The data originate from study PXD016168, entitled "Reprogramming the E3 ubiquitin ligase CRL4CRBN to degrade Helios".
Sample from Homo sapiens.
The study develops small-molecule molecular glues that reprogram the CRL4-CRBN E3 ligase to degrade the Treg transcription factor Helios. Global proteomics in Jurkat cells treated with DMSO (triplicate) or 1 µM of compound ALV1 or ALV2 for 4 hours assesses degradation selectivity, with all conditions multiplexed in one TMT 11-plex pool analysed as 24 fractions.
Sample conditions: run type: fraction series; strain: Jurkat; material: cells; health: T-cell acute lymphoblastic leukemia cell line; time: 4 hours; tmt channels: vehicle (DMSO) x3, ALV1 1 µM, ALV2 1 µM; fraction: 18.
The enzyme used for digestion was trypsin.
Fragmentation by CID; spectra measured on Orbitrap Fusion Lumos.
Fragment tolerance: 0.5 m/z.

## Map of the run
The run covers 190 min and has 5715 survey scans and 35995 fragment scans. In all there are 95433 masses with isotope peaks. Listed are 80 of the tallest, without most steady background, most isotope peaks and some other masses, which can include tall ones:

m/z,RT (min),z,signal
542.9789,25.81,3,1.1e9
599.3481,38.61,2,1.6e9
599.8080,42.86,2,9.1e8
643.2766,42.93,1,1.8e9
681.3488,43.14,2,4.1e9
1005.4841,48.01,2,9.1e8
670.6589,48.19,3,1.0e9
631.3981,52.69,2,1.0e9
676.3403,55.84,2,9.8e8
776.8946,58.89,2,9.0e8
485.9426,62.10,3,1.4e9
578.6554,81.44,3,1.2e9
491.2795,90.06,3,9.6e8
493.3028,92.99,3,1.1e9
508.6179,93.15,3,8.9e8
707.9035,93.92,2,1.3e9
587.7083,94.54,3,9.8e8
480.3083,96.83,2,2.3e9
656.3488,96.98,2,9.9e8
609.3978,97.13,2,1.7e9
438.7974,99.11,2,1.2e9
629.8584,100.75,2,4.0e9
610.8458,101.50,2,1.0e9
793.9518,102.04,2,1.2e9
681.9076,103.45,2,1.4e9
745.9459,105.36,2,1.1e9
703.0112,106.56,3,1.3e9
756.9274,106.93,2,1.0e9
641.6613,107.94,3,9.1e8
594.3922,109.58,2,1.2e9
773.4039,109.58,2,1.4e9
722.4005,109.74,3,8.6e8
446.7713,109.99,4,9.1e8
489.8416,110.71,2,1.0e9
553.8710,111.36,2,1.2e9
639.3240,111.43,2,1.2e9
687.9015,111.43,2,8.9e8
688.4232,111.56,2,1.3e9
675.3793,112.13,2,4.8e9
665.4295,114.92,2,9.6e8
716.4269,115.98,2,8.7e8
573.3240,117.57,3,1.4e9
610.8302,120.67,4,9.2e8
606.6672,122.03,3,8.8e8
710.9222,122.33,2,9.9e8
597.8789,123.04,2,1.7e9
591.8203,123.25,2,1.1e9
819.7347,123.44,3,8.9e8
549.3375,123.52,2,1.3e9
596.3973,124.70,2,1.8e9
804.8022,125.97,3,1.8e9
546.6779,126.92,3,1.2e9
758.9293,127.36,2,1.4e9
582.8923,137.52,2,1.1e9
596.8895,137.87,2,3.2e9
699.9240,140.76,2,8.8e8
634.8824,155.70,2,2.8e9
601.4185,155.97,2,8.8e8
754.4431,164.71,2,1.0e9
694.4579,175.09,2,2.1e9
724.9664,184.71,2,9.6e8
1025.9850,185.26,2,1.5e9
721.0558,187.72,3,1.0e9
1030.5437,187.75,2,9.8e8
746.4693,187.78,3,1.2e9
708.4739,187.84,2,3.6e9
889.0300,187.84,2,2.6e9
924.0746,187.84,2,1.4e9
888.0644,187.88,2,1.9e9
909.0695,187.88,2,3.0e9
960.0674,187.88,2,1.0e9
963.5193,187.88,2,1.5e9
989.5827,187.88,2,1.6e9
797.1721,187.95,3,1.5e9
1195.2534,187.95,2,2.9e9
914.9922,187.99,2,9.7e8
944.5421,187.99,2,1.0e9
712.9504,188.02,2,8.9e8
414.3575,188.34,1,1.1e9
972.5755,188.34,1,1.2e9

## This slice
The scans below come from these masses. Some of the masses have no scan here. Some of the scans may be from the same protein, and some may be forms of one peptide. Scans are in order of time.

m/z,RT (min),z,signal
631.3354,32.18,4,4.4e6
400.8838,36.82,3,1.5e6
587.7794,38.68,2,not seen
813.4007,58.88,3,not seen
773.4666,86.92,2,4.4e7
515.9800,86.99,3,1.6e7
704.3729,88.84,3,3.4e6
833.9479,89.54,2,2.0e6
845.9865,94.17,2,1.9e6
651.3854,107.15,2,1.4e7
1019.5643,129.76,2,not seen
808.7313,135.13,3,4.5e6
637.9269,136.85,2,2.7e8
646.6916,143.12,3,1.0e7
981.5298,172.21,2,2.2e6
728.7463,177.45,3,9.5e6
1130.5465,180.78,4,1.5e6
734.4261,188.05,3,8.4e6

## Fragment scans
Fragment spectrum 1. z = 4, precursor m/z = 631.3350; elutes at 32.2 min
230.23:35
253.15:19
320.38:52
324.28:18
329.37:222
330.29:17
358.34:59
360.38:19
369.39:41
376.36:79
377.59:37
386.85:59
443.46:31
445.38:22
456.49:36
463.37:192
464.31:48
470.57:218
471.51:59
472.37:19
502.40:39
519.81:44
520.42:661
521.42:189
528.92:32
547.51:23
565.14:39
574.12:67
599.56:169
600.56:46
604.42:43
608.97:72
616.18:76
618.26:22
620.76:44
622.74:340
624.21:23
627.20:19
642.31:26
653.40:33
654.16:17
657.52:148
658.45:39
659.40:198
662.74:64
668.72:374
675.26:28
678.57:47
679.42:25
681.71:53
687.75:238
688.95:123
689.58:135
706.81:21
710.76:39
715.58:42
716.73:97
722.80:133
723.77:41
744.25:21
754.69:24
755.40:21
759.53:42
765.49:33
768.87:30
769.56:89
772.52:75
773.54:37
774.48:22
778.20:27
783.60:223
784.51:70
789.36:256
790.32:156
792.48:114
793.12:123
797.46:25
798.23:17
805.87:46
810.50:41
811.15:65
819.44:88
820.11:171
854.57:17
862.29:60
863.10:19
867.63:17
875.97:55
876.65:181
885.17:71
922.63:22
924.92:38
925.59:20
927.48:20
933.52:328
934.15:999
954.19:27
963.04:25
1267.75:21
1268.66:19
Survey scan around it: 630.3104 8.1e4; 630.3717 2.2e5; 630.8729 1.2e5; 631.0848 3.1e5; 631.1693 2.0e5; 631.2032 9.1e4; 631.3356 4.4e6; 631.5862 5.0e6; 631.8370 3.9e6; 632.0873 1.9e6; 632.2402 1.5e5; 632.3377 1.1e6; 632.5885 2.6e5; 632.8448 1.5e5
Peaks accounted for: [(376.36, "y1 +K(+229.16)"), (463.37, "y2 +S"), (520.42, "y3 +G"), (657.52, "y4 +H"), (329.37, "y4(2+)"), (772.52, "y5 +D"), (715.58, "y11(2+)"), (792.48, "y13(2+) +PG"), (722.80, "y18(3+)"), (599.56, "b3 +(+229.16)-QLQ"), (783.60, "b5 +PS"), (470.57, "b6(2+) +R"), (819.44, "b13(2+)"), (933.52, "b15(2+) +LD"), (668.72, "b16(3+) +H"), (687.75, "b17(3+) +G"), (502.40, "y3-H2O"), (678.57, "b4-H2O"), (922.63, "b6-NH3"), (716.73, "b18(3+) or y18-H2O(3+)"), (464.31, "y2+i"), (521.42, "y3+i"), (600.56, "b3+i"), (658.45, "y4+i"), (679.42, "b4-H2O+i"), (773.54, "y5+i"), (784.51, "b5+i")]
Peptide candidates:
- (+229.16)-QLQPSRPGPGEC(+57.02)TLDHGSK(+229.16), 99%
Source protein: Tonsoku-like protein (TONSL, Q96HA7)

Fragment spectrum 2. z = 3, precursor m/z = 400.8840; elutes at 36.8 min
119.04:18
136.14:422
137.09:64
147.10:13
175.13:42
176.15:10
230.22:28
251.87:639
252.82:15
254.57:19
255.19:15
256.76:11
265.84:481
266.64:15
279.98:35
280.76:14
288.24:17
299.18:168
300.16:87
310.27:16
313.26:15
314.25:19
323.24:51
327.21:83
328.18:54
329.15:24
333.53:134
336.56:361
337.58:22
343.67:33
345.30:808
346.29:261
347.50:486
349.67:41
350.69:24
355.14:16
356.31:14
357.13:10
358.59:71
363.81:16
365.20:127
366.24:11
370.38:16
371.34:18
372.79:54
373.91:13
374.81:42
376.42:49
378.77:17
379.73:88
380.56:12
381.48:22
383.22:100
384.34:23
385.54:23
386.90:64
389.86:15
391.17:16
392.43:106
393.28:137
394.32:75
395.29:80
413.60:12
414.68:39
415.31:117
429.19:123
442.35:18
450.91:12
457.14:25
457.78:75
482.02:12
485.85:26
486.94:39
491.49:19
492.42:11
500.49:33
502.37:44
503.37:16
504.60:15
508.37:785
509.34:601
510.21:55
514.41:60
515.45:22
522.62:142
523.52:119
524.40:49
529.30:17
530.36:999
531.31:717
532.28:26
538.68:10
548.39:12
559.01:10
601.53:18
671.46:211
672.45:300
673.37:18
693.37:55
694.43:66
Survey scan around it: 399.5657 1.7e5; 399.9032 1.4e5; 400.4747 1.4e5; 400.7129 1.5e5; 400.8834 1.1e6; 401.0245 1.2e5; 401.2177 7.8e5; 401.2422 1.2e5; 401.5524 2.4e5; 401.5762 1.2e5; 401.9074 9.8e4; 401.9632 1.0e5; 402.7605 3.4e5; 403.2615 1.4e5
Peaks accounted for: [(175.13, "y1 +R"), (345.30, "y3 +GI"), (508.37, "y4 +Y"), (671.46, "y5 +Y"), (336.56, "y5(2+)"), (393.28, "b1 +(+229.16)-Y"), (530.36, "b2 +H"), (265.84, "b2(2+)"), (693.37, "b3 +Y"), (347.50, "b3(2+)"), (429.19, "b4(2+) +Y"), (365.20, "a1"), (502.37, "a2"), (327.21, "y3-H2O or y5-H2O(2+)"), (395.29, "precursor-H2O(3+)"), (136.14, "imm. Y")]
Peptide candidates:
- (+229.16)-YHYYGIR, 50%
- (+229.16)-YHYYGLR, 50%
Source protein: MHC class II regulatory factor RFX1 (RFX1, P22670) (or a close relative)

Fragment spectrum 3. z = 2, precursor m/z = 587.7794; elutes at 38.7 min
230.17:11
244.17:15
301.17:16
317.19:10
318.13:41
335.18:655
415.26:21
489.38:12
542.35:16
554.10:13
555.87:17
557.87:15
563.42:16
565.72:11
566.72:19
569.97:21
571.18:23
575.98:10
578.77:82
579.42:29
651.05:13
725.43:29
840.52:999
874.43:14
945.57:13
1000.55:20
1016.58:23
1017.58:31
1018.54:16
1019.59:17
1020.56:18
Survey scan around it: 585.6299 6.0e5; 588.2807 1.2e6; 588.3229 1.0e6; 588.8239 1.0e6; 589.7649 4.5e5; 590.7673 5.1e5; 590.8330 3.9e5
Peaks accounted for: [(335.18, "y2 +C(+57.02)R"), (415.26, "b2 +(+229.16)-AN"), (725.43, "b4 +YF"), (840.52, "b5 +D"), (1000.55, "b6 +C(+57.02)"), (318.13, "y2-NH3"), (578.77, "precursor-H2O(2+)")]
Peptide candidates:
- (+229.16)-ANYFDC(+57.02)R, 99%
Source protein: Proteasome subunit alpha type-1 (PSMA1, P25786)

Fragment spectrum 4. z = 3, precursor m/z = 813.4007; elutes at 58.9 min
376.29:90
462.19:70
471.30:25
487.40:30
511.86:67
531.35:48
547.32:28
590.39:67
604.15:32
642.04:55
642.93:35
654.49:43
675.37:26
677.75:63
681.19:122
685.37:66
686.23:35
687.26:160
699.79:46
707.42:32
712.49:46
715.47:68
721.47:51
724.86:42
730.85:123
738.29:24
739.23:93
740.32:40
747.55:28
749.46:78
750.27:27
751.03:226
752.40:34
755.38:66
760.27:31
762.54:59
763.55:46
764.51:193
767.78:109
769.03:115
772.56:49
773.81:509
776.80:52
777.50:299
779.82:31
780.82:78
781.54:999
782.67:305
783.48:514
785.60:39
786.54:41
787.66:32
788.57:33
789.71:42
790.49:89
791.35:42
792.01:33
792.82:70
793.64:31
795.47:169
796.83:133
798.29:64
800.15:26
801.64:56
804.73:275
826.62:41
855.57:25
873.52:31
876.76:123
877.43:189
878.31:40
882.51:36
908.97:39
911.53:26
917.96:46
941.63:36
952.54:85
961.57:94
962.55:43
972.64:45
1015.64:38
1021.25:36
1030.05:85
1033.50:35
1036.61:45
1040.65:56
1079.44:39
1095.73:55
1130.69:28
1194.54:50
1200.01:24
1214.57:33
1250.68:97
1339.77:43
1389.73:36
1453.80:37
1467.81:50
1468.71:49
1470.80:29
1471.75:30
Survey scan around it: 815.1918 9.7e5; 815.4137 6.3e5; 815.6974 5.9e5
Peaks accounted for: [(604.15, "y5"), (675.37, "y6 +A"), (1214.57, "y11"), (749.46, "y14(2+) +VIA"), (487.40, "b2 +(+229.16)-EQ"), (712.49, "b4 +PQ"), (941.63, "b6 +QT"), (1339.77, "b10"), (739.23, "b11(2+) +H"), (961.57, "b16(2+)"), (1030.05, "b17(2+) +H"), (687.26, "b17(3+)"), (952.54, "b16-H2O(2+)"), (730.85, "b18(3+) or b11-NH3(2+)"), (773.81, "b19(3+) or b12-H2O(2+)")]
Peptide candidates:
- (+229.16)-EQPQQTVIADHSLSASHMET, 99%
Source protein: THO complex subunit 5 (THOC5, Q13769)

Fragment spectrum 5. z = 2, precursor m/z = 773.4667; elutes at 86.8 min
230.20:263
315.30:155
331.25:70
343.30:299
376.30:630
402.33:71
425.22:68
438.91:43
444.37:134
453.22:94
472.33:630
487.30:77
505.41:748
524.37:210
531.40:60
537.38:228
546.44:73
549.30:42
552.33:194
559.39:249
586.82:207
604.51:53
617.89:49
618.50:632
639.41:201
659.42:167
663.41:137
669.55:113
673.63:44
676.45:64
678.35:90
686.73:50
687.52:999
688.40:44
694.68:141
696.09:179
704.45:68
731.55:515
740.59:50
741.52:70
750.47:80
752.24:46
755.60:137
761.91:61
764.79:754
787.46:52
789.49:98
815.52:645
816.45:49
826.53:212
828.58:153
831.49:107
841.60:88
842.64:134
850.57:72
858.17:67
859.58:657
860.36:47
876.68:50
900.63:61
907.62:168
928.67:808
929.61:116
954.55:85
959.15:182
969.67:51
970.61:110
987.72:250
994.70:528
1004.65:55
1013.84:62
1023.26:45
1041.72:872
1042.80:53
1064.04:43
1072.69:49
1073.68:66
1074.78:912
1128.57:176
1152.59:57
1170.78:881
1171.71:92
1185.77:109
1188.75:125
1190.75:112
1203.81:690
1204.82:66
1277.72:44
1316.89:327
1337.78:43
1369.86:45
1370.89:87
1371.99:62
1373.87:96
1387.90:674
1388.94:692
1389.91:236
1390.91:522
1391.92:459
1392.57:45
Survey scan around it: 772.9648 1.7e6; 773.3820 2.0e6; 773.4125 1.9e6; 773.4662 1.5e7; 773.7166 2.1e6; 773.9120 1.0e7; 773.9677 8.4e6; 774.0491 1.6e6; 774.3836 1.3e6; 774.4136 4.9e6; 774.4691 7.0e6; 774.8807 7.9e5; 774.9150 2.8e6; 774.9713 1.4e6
Peaks accounted for: [(376.30, "y1 +K(+229.16)"), (505.41, "y2 +E"), (618.50, "y3 +I"), (731.55, "y4 +L"), (859.58, "y5 +Q"), (987.72, "y6 +Q"), (1074.78, "y7 +S"), (1203.81, "y8 +E"), (343.30, "b1 +(+229.16)-L"), (472.33, "b2 +E"), (559.39, "b3 +S"), (687.52, "b4 +Q"), (815.52, "b5 +Q"), (928.67, "b6 +L"), (1041.72, "b7 +I"), (1170.78, "b8 +E"), (487.30, "y2-H2O"), (841.60, "y5-H2O"), (842.64, "y5-NH3"), (969.67, "y6-H2O"), (1185.77, "y8-H2O"), (669.55, "b4-H2O"), (315.30, "a1"), (444.37, "a2"), (531.40, "a3"), (900.63, "a6"), (764.79, "precursor-H2O(2+)"), (688.40, "b4+i"), (816.45, "b5+i"), (929.61, "b6+i"), (1042.80, "b7+i"), (1171.71, "b8+i"), (1204.82, "y8+i")]
Peptide candidates:
- (+229.16)-LESQQLIEK(+229.16), 99%
Source protein: Kinesin-like protein KIF15 (KIF15, Q9NS87)

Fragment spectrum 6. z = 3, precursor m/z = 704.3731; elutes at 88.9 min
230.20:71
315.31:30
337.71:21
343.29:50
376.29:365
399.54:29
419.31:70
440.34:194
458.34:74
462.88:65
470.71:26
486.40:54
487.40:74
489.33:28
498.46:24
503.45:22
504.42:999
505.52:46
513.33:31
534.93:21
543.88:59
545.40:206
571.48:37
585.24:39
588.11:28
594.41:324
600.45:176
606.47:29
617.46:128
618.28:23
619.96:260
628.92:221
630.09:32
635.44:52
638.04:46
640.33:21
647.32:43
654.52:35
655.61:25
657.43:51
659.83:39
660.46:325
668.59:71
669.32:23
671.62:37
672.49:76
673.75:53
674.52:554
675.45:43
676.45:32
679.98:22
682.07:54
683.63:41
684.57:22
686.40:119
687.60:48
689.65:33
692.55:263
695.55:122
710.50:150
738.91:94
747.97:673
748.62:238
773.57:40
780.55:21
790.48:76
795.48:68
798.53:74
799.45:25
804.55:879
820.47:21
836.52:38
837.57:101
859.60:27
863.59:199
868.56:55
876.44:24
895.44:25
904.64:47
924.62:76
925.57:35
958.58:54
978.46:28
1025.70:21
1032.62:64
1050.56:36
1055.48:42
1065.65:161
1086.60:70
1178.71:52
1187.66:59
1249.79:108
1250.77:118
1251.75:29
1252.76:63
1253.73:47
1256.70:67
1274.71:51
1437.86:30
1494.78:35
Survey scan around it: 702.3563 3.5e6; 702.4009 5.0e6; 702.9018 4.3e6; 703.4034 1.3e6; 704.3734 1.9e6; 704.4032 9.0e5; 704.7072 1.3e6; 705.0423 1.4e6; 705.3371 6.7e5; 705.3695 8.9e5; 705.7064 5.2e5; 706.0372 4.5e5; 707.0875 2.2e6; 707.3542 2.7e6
Peaks accounted for: [(376.29, "y1 +K(+229.16)"), (504.42, "y2 +Q"), (617.46, "y3 +I"), (674.52, "y4 +G"), (837.57, "y5 +Y"), (924.62, "y6 +S"), (1025.70, "y7 +T"), (513.33, "y7(2+)"), (836.52, "y12(2+)"), (440.34, "b2 +(+229.16)-PI"), (600.45, "b3 +C(+57.02)"), (798.53, "b5 +PT"), (958.58, "b6 +C(+57.02)"), (1086.60, "b7 +Q"), (543.88, "b7(2+)"), (1187.66, "b8 +T"), (594.41, "b8(2+)"), (1274.71, "b9 +S"), (1437.86, "b10 +Y"), (1494.78, "b11 +G"), (747.97, "b11(2+)"), (804.55, "b12(2+) +I"), (868.56, "b13(2+) +Q"), (486.40, "y2-H2O"), (487.40, "y2-NH3"), (1256.70, "b9-H2O"), (628.92, "b9-H2O(2+)"), (710.50, "b10-H2O(2+)"), (738.91, "b11-H2O(2+)"), (505.52, "y2+i"), (618.28, "y3+i"), (675.45, "y4+i"), (799.45, "b5+i"), (925.57, "y6+i")]
Peptide candidates:
- (+229.16)-PIC(+57.02)PTC(+57.02)QTSYGIQK(+229.16), 99%
Source protein: E3 ubiquitin-protein ligase DTX3L (DTX3L, Q8TDB6)

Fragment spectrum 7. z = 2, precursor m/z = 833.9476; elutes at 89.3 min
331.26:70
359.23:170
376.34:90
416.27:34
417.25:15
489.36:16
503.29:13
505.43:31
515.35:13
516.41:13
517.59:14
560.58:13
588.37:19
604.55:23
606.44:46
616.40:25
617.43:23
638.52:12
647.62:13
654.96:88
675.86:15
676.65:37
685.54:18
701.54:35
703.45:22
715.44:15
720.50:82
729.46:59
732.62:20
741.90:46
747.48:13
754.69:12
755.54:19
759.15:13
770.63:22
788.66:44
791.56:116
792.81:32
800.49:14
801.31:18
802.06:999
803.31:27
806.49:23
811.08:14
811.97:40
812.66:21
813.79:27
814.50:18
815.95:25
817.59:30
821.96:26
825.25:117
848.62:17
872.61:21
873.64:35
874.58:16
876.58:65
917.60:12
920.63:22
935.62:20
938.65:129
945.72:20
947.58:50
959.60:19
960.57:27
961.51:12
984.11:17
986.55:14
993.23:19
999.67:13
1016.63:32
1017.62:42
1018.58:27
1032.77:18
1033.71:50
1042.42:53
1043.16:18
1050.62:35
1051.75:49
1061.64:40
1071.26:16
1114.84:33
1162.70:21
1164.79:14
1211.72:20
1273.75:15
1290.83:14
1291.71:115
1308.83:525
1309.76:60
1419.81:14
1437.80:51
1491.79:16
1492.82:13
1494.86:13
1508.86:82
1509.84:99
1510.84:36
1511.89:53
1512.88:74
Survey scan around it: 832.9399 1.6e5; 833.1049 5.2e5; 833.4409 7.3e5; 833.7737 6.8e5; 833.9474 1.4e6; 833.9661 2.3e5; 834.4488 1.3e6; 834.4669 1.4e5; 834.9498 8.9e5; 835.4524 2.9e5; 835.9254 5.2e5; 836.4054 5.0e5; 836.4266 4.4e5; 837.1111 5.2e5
Peaks accounted for: [(376.34, "y1 +K(+229.16)"), (505.43, "y2 +E"), (606.44, "y3 +T"), (720.50, "y4 +N"), (791.56, "y5 +A"), (938.65, "y6 +F"), (1051.75, "y7 +L"), (1308.83, "y9 +PC(+57.02)"), (654.96, "y9(2+)"), (359.23, "b1 +(+229.16)-E"), (616.40, "b3 +PC(+57.02)"), (729.46, "b4 +L"), (876.58, "b5 +F"), (947.58, "b6 +A"), (1061.64, "b7 +N"), (1162.70, "b8 +T"), (1291.71, "b9 +E"), (703.45, "y4-NH3"), (920.63, "y6-H2O"), (331.26, "a1"), (701.54, "a4"), (825.25, "precursor-H2O(2+)"), (1309.76, "y9+i")]
Peptide candidates:
- (+229.16)-EPC(+57.02)LFANTEK(+229.16), 99%
Source protein: Kinesin-like protein KIF15 (KIF15, Q9NS87)

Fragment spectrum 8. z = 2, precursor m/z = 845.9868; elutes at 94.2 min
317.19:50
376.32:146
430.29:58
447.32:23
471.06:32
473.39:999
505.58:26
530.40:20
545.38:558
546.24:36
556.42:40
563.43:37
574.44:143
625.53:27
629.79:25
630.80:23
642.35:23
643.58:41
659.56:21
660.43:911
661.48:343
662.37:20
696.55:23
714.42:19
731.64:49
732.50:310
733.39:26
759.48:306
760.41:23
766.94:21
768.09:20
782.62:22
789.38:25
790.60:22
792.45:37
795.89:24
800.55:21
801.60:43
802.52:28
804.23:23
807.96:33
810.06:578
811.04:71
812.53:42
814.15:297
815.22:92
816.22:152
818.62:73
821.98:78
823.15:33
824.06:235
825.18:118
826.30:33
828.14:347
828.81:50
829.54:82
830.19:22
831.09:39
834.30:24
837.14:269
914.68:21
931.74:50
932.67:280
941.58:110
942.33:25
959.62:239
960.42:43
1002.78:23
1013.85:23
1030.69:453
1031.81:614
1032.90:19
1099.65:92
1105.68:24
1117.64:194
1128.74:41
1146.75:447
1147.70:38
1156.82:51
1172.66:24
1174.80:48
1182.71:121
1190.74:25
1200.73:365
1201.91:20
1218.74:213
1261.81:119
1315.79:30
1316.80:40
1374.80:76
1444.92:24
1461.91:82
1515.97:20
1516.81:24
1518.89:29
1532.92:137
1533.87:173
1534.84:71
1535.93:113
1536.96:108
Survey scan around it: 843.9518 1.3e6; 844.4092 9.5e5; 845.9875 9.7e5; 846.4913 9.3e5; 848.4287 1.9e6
Peaks accounted for: [(376.32, "y1 +K(+229.16)"), (473.39, "y2 +P"), (574.44, "y3 +T"), (661.48, "y4 +S"), (732.50, "y5 +A"), (932.67, "y7 +SL"), (1031.81, "y8 +V"), (1146.75, "y9 +D"), (1261.81, "y10 +D"), (1374.80, "y11 +L"), (317.19, "b1 +(+229.16)-S"), (430.29, "b2 +L"), (545.38, "b3 +D"), (660.43, "b4 +D"), (759.48, "b5 +V"), (959.62, "b7 +SL"), (1030.69, "b8 +A"), (1117.64, "b9 +S"), (1218.74, "b10 +T"), (1315.79, "b11 +P"), (556.42, "y3-H2O"), (714.42, "y5-H2O"), (914.68, "y7-H2O"), (1128.74, "y9-H2O"), (642.35, "b4-H2O"), (941.58, "b7-H2O"), (1099.65, "b9-H2O"), (1200.73, "b10-H2O"), (1190.74, "a10"), (837.14, "precursor-H2O(2+)"), (546.24, "b3+i"), (662.37, "y4+i"), (733.39, "y5+i"), (760.41, "b5+i"), (960.42, "b7+i"), (1032.90, "y8+i"), (1147.70, "y9+i"), (1201.91, "b10-H2O+i")]
Peptide candidates:
- (+229.16)-SLDDVSLASTPK(+229.16), 99%
Source protein: Nucleoprotein TPR (TPR, P12270)

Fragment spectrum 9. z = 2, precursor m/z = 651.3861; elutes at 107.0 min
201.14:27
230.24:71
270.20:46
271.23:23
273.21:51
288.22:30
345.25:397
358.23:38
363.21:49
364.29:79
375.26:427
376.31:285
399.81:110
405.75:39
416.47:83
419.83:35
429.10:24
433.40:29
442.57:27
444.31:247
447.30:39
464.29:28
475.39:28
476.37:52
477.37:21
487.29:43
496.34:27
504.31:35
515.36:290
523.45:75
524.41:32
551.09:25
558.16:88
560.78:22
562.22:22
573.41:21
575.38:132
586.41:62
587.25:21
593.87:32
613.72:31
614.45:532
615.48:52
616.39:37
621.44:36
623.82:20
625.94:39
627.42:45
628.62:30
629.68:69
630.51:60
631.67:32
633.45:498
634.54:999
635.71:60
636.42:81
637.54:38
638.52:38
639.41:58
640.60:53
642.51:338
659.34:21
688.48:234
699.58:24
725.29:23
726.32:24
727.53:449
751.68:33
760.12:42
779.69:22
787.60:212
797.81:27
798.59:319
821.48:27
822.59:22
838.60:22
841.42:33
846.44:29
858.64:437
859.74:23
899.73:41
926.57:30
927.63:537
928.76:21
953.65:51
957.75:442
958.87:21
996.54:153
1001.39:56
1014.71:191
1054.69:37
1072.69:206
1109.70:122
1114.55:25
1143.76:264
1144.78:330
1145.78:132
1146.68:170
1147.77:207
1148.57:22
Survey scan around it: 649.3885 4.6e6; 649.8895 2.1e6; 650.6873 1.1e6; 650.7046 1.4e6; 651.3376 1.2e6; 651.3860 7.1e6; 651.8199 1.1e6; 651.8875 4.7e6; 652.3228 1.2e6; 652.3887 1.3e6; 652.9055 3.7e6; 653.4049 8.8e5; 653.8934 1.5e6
Peaks accounted for: [(375.26, "y3 +SIR"), (504.31, "y4 +E"), (575.38, "y5 +A"), (688.48, "y6 +I"), (787.60, "y7 +V"), (858.64, "y8 +A"), (957.75, "y9 +V"), (345.25, "b1 +(+229.16)-D"), (444.31, "b2 +V"), (515.36, "b3 +A"), (614.45, "b4 +V"), (727.53, "b5 +I"), (798.59, "b6 +A"), (927.63, "b7 +E"), (1014.71, "b8 +S"), (996.54, "b8-H2O"), (1109.70, "b9-H2O"), (416.47, "a2"), (586.41, "a4"), (699.58, "a5"), (642.51, "precursor-H2O(2+)"), (615.48, "b4+i"), (859.74, "y8+i"), (928.76, "b7+i"), (958.87, "y9+i")]
Peptide candidates:
- (+229.16)-DVAVIAESIR, 99%
Source protein: Adenosine deaminase 2 (ADA2, Q9NZK5)

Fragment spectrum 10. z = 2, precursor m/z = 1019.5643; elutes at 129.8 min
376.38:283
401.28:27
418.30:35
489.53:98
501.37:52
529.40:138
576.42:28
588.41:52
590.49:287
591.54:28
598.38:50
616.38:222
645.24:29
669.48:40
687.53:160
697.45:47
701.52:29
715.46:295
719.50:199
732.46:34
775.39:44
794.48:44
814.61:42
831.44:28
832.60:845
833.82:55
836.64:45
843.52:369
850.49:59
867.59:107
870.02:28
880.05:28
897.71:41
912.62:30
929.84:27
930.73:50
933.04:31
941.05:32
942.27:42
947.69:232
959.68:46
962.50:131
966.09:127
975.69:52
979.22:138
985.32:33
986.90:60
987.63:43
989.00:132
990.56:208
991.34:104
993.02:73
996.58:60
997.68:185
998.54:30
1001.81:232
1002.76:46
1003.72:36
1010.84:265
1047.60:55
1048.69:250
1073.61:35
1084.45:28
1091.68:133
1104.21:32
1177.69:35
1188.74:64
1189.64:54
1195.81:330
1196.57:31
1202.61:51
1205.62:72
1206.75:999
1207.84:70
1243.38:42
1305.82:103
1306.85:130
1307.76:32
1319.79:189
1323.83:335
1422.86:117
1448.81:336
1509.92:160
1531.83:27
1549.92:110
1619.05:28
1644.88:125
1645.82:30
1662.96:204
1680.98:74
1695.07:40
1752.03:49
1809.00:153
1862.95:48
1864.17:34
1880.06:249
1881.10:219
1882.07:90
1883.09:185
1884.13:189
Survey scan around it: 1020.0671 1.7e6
Peaks accounted for: [(376.38, "y1 +K(+229.16)"), (489.53, "y2 +L"), (590.49, "y3 +T"), (719.50, "y4 +E"), (832.60, "y5 +I"), (947.69, "y6 +D"), (1048.69, "y7 +T"), (1195.81, "y8 +F"), (1323.83, "y9 +Q"), (1422.86, "y10 +V"), (1509.92, "y11 +S"), (1695.07, "y13 +GQ"), (1752.03, "y14 +G"), (401.28, "b3 +(+229.16)-GGG"), (529.40, "b4 +Q"), (616.38, "b5 +S"), (715.46, "b6 +V"), (843.52, "b7 +Q"), (990.56, "b8 +F"), (1091.68, "b9 +T"), (1206.75, "b10 +D"), (1319.79, "b11 +I"), (1448.81, "b12 +E"), (1549.92, "b13 +T"), (1662.96, "b14 +L"), (701.52, "y4-H2O"), (814.61, "y5-H2O"), (1177.69, "y8-H2O"), (1305.82, "y9-H2O"), (1306.85, "y9-NH3"), (867.59, "y14-H2O(2+)"), (697.45, "b6-H2O"), (1073.61, "b9-H2O"), (1188.74, "b10-H2O"), (1531.83, "b13-H2O"), (1644.88, "b14-H2O"), (501.37, "a4"), (588.41, "a5"), (687.53, "a6"), (1010.84, "precursor-H2O(2+)"), (591.54, "y3+i"), (1207.84, "b10+i"), (1307.76, "y9-NH3+i")]
Peptide candidates:
- (+229.16)-GGGQSVQFTDIETLK(+229.16), 99%
Source protein: Kinesin-like protein KIF23 (KIF23, Q02241)

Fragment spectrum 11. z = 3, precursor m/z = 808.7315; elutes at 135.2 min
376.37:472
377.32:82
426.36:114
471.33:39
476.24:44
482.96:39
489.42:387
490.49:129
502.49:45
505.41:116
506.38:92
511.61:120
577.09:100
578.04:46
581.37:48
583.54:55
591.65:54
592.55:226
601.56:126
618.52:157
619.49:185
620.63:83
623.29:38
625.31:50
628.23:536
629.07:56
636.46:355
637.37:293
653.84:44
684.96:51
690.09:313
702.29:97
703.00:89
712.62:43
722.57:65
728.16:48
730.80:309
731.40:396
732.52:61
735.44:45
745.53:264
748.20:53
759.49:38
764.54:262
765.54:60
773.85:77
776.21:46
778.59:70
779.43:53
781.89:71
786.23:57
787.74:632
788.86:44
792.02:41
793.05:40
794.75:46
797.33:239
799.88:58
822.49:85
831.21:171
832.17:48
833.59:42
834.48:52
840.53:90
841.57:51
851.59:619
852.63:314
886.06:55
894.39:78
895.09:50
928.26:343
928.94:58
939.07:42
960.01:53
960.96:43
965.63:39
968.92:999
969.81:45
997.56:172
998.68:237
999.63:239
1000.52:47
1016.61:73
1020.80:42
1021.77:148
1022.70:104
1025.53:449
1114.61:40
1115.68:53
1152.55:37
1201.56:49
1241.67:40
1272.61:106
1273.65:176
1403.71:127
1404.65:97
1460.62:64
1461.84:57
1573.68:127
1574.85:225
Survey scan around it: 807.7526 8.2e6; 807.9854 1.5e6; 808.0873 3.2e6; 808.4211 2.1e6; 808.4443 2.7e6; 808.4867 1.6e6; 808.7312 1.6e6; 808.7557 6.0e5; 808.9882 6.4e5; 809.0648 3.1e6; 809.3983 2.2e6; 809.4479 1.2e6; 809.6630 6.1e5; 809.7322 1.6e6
Peaks accounted for: [(376.37, "y1 +K(+229.16)"), (489.42, "y2 +L"), (636.46, "y3 +M(+15.99)"), (764.54, "y4 +Q"), (851.59, "y5 +S"), (426.36, "y5(2+)"), (482.96, "y6(2+) +I"), (1021.77, "y7 +G"), (511.61, "y7(2+)"), (577.09, "y8(2+) +M"), (840.53, "b5"), (1114.61, "b7 +C(+57.02)N"), (1201.56, "b8 +S"), (601.56, "b8(2+)"), (1272.61, "b9 +A"), (1403.71, "b10 +M"), (702.29, "b10(2+)"), (1460.62, "b11 +G"), (730.80, "b11(2+)"), (1573.68, "b12 +I"), (787.74, "b12(2+)"), (831.21, "b13(2+) +S"), (895.09, "b14(2+) +Q"), (618.52, "y3-H2O"), (619.49, "y3-NH3"), (833.59, "y5-H2O"), (822.49, "b5-H2O"), (592.55, "b8-H2O(2+)"), (490.49, "y2+i"), (620.63, "y3-NH3+i"), (765.54, "y4+i"), (841.57, "b5+i"), (852.63, "y5+i"), (1022.70, "y7+i"), (1404.65, "b10+i")]
Peptide candidates:
- (+229.16)-FGDYQC(+57.02)NSAMGISQM(+15.99)LK(+229.16), 99%
Source protein: Arginine--tRNA ligase, cytoplasmic (RARS1, P54136)

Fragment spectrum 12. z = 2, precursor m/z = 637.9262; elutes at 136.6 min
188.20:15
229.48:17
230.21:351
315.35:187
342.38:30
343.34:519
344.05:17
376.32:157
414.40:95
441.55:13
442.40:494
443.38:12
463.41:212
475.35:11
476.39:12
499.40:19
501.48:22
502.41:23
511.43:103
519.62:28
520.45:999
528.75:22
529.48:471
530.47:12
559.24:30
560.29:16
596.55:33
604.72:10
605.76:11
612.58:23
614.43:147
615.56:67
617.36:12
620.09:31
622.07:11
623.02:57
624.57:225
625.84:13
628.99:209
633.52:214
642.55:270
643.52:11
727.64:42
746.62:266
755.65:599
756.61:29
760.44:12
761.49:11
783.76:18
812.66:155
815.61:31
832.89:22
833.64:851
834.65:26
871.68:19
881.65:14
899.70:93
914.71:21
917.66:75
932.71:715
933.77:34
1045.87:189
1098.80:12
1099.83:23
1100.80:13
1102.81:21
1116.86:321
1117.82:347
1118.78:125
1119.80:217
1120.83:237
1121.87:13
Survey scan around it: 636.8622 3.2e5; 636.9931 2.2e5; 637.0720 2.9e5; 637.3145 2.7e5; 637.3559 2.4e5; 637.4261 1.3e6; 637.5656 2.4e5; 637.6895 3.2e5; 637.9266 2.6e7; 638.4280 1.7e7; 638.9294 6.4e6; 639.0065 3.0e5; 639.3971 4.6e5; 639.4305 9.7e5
Peaks accounted for: [(376.32, "y1 +K(+229.16)"), (463.41, "y2 +S"), (520.45, "y3 +G"), (633.52, "y4 +I"), (746.62, "y5 +L"), (833.64, "y6 +S"), (932.71, "y7 +V"), (343.34, "b1 +(+229.16)-L"), (442.40, "b2 +V"), (529.48, "b3 +S"), (642.55, "b4 +L"), (755.65, "b5 +I"), (812.66, "b6 +G"), (899.70, "b7 +S"), (502.41, "y3-H2O"), (815.61, "y6-H2O"), (914.71, "y7-H2O"), (511.43, "b3-H2O"), (624.57, "b4-H2O"), (315.35, "a1"), (414.40, "a2"), (501.48, "a3"), (727.64, "a5"), (628.99, "precursor-H2O(2+)"), (443.38, "b2+i"), (530.47, "b3+i"), (643.52, "b4+i"), (756.61, "b5+i"), (834.65, "y6+i"), (933.77, "y7+i")]
Peptide candidates:
- (+229.16)-LVSLIGSK(+229.16), 99%
Source protein: Proteasome subunit alpha type-1 (PSMA1, P25786)

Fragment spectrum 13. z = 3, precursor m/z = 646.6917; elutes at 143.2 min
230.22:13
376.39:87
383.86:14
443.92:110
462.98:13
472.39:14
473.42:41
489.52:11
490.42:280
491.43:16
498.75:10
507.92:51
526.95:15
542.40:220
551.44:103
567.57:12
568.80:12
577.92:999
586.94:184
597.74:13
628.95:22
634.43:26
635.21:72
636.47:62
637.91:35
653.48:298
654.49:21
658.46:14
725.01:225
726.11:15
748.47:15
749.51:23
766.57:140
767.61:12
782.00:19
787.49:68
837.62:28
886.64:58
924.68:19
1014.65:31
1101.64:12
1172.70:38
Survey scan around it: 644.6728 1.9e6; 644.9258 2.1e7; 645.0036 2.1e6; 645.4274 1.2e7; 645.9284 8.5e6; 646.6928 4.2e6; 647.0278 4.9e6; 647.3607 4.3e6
Peaks accounted for: [(376.39, "y1 +K(+229.16)"), (490.42, "y2 +N"), (653.48, "y3 +Y"), (766.57, "y4 +L"), (837.62, "y5 +A"), (924.68, "y6 +S"), (658.46, "b4"), (787.49, "b5 +E"), (886.64, "b6 +V"), (443.92, "b6(2+)"), (1014.65, "b7 +Q"), (507.92, "b7(2+)"), (1101.64, "b8 +S"), (551.44, "b8(2+)"), (1172.70, "b9 +A"), (586.94, "b9(2+)"), (725.01, "b11(2+) +LY"), (473.42, "y2-NH3"), (636.47, "y3-NH3"), (749.51, "y4-NH3"), (542.40, "b8-H2O(2+)"), (577.92, "b9-H2O(2+)"), (634.43, "b10-H2O(2+)"), (491.43, "y2+i"), (654.49, "y3+i"), (767.61, "y4+i")]
Peptide candidates:
- (+229.16)-ADLEEVQSALYNK(+229.16), 99%
Source protein: Kinesin-like protein KIF15 (KIF15, Q9NS87)

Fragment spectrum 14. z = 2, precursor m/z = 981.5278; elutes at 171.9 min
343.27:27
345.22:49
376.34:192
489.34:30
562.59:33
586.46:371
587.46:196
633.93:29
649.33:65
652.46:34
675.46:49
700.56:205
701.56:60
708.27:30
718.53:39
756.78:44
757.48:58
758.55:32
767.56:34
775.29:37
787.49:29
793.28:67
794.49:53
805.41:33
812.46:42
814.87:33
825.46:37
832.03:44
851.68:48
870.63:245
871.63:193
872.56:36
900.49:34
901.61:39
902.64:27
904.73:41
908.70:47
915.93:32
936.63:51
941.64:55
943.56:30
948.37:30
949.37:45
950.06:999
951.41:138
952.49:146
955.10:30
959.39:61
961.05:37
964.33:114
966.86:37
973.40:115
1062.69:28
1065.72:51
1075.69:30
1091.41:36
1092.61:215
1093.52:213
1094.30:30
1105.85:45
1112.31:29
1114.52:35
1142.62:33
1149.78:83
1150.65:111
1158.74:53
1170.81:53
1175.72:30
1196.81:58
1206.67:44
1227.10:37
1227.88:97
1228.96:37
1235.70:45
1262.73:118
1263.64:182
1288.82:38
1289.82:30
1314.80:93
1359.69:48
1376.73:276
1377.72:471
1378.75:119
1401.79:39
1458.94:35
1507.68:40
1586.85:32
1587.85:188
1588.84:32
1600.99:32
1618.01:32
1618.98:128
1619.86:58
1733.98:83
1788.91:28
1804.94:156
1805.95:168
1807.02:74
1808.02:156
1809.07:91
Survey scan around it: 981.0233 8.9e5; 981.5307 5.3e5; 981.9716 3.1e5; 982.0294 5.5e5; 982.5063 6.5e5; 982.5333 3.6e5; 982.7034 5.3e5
Peaks accounted for: [(376.34, "y1 +K(+229.16)"), (489.34, "y2 +L"), (586.46, "y3 +P"), (700.56, "y4 +N"), (870.63, "y6 +GL"), (1618.01, "y13"), (345.22, "b1 +(+229.16)-D"), (649.33, "b4 +C(+57.02)GS"), (1092.61, "b8"), (1149.78, "b9 +G"), (1262.73, "b10 +L"), (1376.73, "b11 +N"), (1586.85, "b13 +PL"), (1600.99, "y13-NH3"), (718.53, "b5-H2O"), (1359.69, "b11-NH3"), (973.40, "precursor-NH3(2+)"), (701.56, "y4+i")]
Peptide candidates:
- (+229.16)-DC(+57.02)GSSGWLGLNPLK(+229.16), 99%
Source protein: Helicase ARIP4 (RAD54L2, Q9Y4B4)

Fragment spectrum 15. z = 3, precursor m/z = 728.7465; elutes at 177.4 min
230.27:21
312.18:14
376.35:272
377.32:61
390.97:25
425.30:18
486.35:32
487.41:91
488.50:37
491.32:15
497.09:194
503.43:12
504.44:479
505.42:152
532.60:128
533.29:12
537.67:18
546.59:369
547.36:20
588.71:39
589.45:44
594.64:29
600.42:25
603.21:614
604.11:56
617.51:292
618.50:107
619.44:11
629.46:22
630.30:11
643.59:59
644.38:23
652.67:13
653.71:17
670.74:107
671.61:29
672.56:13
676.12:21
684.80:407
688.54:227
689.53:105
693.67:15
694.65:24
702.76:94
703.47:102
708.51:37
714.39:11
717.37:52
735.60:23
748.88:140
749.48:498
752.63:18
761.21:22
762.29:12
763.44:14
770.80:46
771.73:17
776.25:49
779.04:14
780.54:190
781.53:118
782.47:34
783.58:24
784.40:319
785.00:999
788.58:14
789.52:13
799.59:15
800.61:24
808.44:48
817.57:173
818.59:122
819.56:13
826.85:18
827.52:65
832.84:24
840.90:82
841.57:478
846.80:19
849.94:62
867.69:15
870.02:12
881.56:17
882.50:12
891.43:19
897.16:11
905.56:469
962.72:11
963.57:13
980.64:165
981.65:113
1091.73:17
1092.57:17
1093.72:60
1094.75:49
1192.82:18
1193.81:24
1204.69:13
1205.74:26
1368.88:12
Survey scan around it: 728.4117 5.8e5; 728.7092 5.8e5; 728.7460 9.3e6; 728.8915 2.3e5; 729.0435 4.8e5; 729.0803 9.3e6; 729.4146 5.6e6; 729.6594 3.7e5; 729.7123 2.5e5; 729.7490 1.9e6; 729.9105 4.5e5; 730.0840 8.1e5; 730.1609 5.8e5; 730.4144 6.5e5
Peaks accounted for: [(376.35, "y1 +K(+229.16)"), (504.44, "y2 +Q"), (617.51, "y3 +L"), (688.54, "y4 +A"), (817.57, "y5 +E"), (980.64, "y6 +Y"), (1093.72, "y7 +L"), (1192.82, "y8 +V"), (702.76, "y10(2+) +PD"), (643.59, "b3 +(+229.16)-IWN"), (780.54, "b4 +H"), (390.97, "b4(2+)"), (497.09, "b6(2+) +PD"), (546.59, "b7(2+) +V"), (1204.69, "b8 +L"), (603.21, "b8(2+)"), (684.80, "b9(2+) +Y"), (748.88, "b10(2+) +E"), (784.40, "b11(2+) +A"), (840.90, "b12(2+) +L"), (486.35, "y2-H2O"), (487.41, "y2-NH3"), (600.42, "y3-NH3"), (800.61, "y5-NH3"), (377.32, "y1+i"), (488.50, "y2-NH3+i"), (505.42, "y2+i"), (618.50, "y3+i"), (689.53, "y4+i"), (781.53, "b4+i"), (981.65, "y6+i"), (1094.75, "y7+i")]
Peptide candidates:
- (+229.16)-IWNHPDVLYEALQK(+229.16), 99%
Source protein: Helicase ARIP4 (RAD54L2, Q9Y4B4)

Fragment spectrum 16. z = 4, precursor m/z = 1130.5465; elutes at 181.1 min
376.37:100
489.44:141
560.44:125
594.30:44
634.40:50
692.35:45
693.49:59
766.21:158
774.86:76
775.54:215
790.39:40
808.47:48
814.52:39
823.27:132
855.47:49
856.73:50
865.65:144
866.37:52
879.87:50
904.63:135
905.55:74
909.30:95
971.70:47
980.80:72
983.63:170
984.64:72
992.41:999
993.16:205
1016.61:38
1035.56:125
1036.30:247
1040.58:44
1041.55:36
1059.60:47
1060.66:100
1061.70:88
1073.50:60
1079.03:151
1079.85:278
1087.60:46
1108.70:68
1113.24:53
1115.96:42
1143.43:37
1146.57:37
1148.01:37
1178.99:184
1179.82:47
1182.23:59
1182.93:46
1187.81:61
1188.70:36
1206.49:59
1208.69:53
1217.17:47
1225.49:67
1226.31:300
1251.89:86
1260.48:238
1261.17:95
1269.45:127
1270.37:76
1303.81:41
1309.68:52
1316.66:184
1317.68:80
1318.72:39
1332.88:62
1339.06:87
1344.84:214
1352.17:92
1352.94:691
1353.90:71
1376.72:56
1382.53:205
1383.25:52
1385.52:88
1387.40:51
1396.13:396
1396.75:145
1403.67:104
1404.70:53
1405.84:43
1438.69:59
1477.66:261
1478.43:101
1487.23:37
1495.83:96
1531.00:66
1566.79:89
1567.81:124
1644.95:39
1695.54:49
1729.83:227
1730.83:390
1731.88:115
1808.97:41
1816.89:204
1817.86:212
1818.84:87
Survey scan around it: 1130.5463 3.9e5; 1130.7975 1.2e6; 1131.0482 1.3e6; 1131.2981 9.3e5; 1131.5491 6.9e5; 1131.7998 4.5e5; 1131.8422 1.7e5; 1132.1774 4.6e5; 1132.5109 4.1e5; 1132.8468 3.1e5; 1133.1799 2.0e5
Peaks accounted for: [(376.37, "y1 +K(+229.16)"), (489.44, "y2 +L"), (560.44, "y3 +A"), (775.54, "y5 +SQ"), (904.63, "y6 +E"), (1060.66, "y8 +GV"), (1531.00, "y13"), (766.21, "y13(2+)"), (1644.95, "y14 +N"), (823.27, "y14(2+)"), (992.41, "y18(2+)"), (1035.56, "y19(2+) +S"), (1079.03, "y20(2+) +S"), (1178.99, "y22(2+) +AQ"), (1260.48, "y23(2+) +Y"), (1303.81, "y24(2+) +S"), (1352.17, "y25(2+) +P"), (1396.13, "y26(2+) +S"), (1477.66, "y27(2+) +Y"), (692.35, "b4"), (855.47, "b5 +Y"), (983.63, "b6 +Q"), (1040.58, "b7 +G"), (1316.66, "b9 +FE"), (1403.67, "b10 +S"), (1566.79, "b11 +Y"), (1729.83, "b12 +Y"), (865.65, "b12(2+)"), (1816.89, "b13 +S"), (1269.45, "b20(2+)"), (905.55, "y6+i"), (984.64, "b6+i"), (1041.55, "b7+i"), (1404.70, "b10+i"), (1817.86, "b13+i")]
Peptide candidates:
- (+229.16)-DSPYYQGFESYYSPSYAQSSPGALNPSSQAGVESQALK(+229.16), 99%
Source protein: Zinc finger protein 609 (ZNF609, O15014)

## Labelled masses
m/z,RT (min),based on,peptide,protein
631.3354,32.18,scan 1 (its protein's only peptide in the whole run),(+229.16)-QLQPSRPGPGEC(+57.02)TLDHGSK(+229.16),TONSL (rests on one peptide)
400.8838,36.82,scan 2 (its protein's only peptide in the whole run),(+229.16)-YHYYGIR (I or L uncertain),RFX1 (or a close relative) (rests on one peptide)
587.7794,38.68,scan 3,(+229.16)-ANYFDC(+57.02)R,PSMA1
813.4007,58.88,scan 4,(+229.16)-EQPQQTVIADHSLSASHMET,THOC5
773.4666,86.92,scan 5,(+229.16)-LESQQLIEK(+229.16),KIF15
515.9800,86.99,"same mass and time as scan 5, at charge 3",(+229.16)-LESQQLIEK(+229.16),KIF15
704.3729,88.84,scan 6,(+229.16)-PIC(+57.02)PTC(+57.02)QTSYGIQK(+229.16),DTX3L
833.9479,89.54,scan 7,(+229.16)-EPC(+57.02)LFANTEK(+229.16),KIF15
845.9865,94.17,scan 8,(+229.16)-SLDDVSLASTPK(+229.16),TPR
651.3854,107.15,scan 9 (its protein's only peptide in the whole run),(+229.16)-DVAVIAESIR,ADA2 (rests on one peptide)
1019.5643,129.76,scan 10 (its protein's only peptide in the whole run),(+229.16)-GGGQSVQFTDIETLK(+229.16),KIF23 (rests on one peptide)
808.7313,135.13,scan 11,(+229.16)-FGDYQC(+57.02)NSAMGISQM(+15.99)LK(+229.16),RARS1
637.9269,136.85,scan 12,(+229.16)-LVSLIGSK(+229.16),PSMA1
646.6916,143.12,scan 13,(+229.16)-ADLEEVQSALYNK(+229.16),KIF15
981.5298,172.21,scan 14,(+229.16)-DC(+57.02)GSSGWLGLNPLK(+229.16),RAD54L2
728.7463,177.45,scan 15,(+229.16)-IWNHPDVLYEALQK(+229.16),RAD54L2
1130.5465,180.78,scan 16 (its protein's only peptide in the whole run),(+229.16)-DSPYYQGFESYYSPSYAQSSPGALNPSSQAGVESQALK(+229.16),ZNF609 (rests on one peptide)
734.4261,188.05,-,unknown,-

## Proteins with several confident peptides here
- Scans 3 and 12: 2 peptides of Proteasome subunit alpha type-1 (PSMA1, P25786). These scans cover residues 108-115 and 151-157 of its 263 residues.
- Scans 5, 7 and 13: 3 peptides of Kinesin-like protein KIF15 (KIF15, Q9NS87). These scans cover residues 574-583, 1206-1214 and 1268-1280 of its 1388 residues.
- Scans 14 and 15: 2 peptides of Helicase ARIP4 (RAD54L2, Q9Y4B4). These scans cover residues 600-613 and 621-634 of its 1467 residues.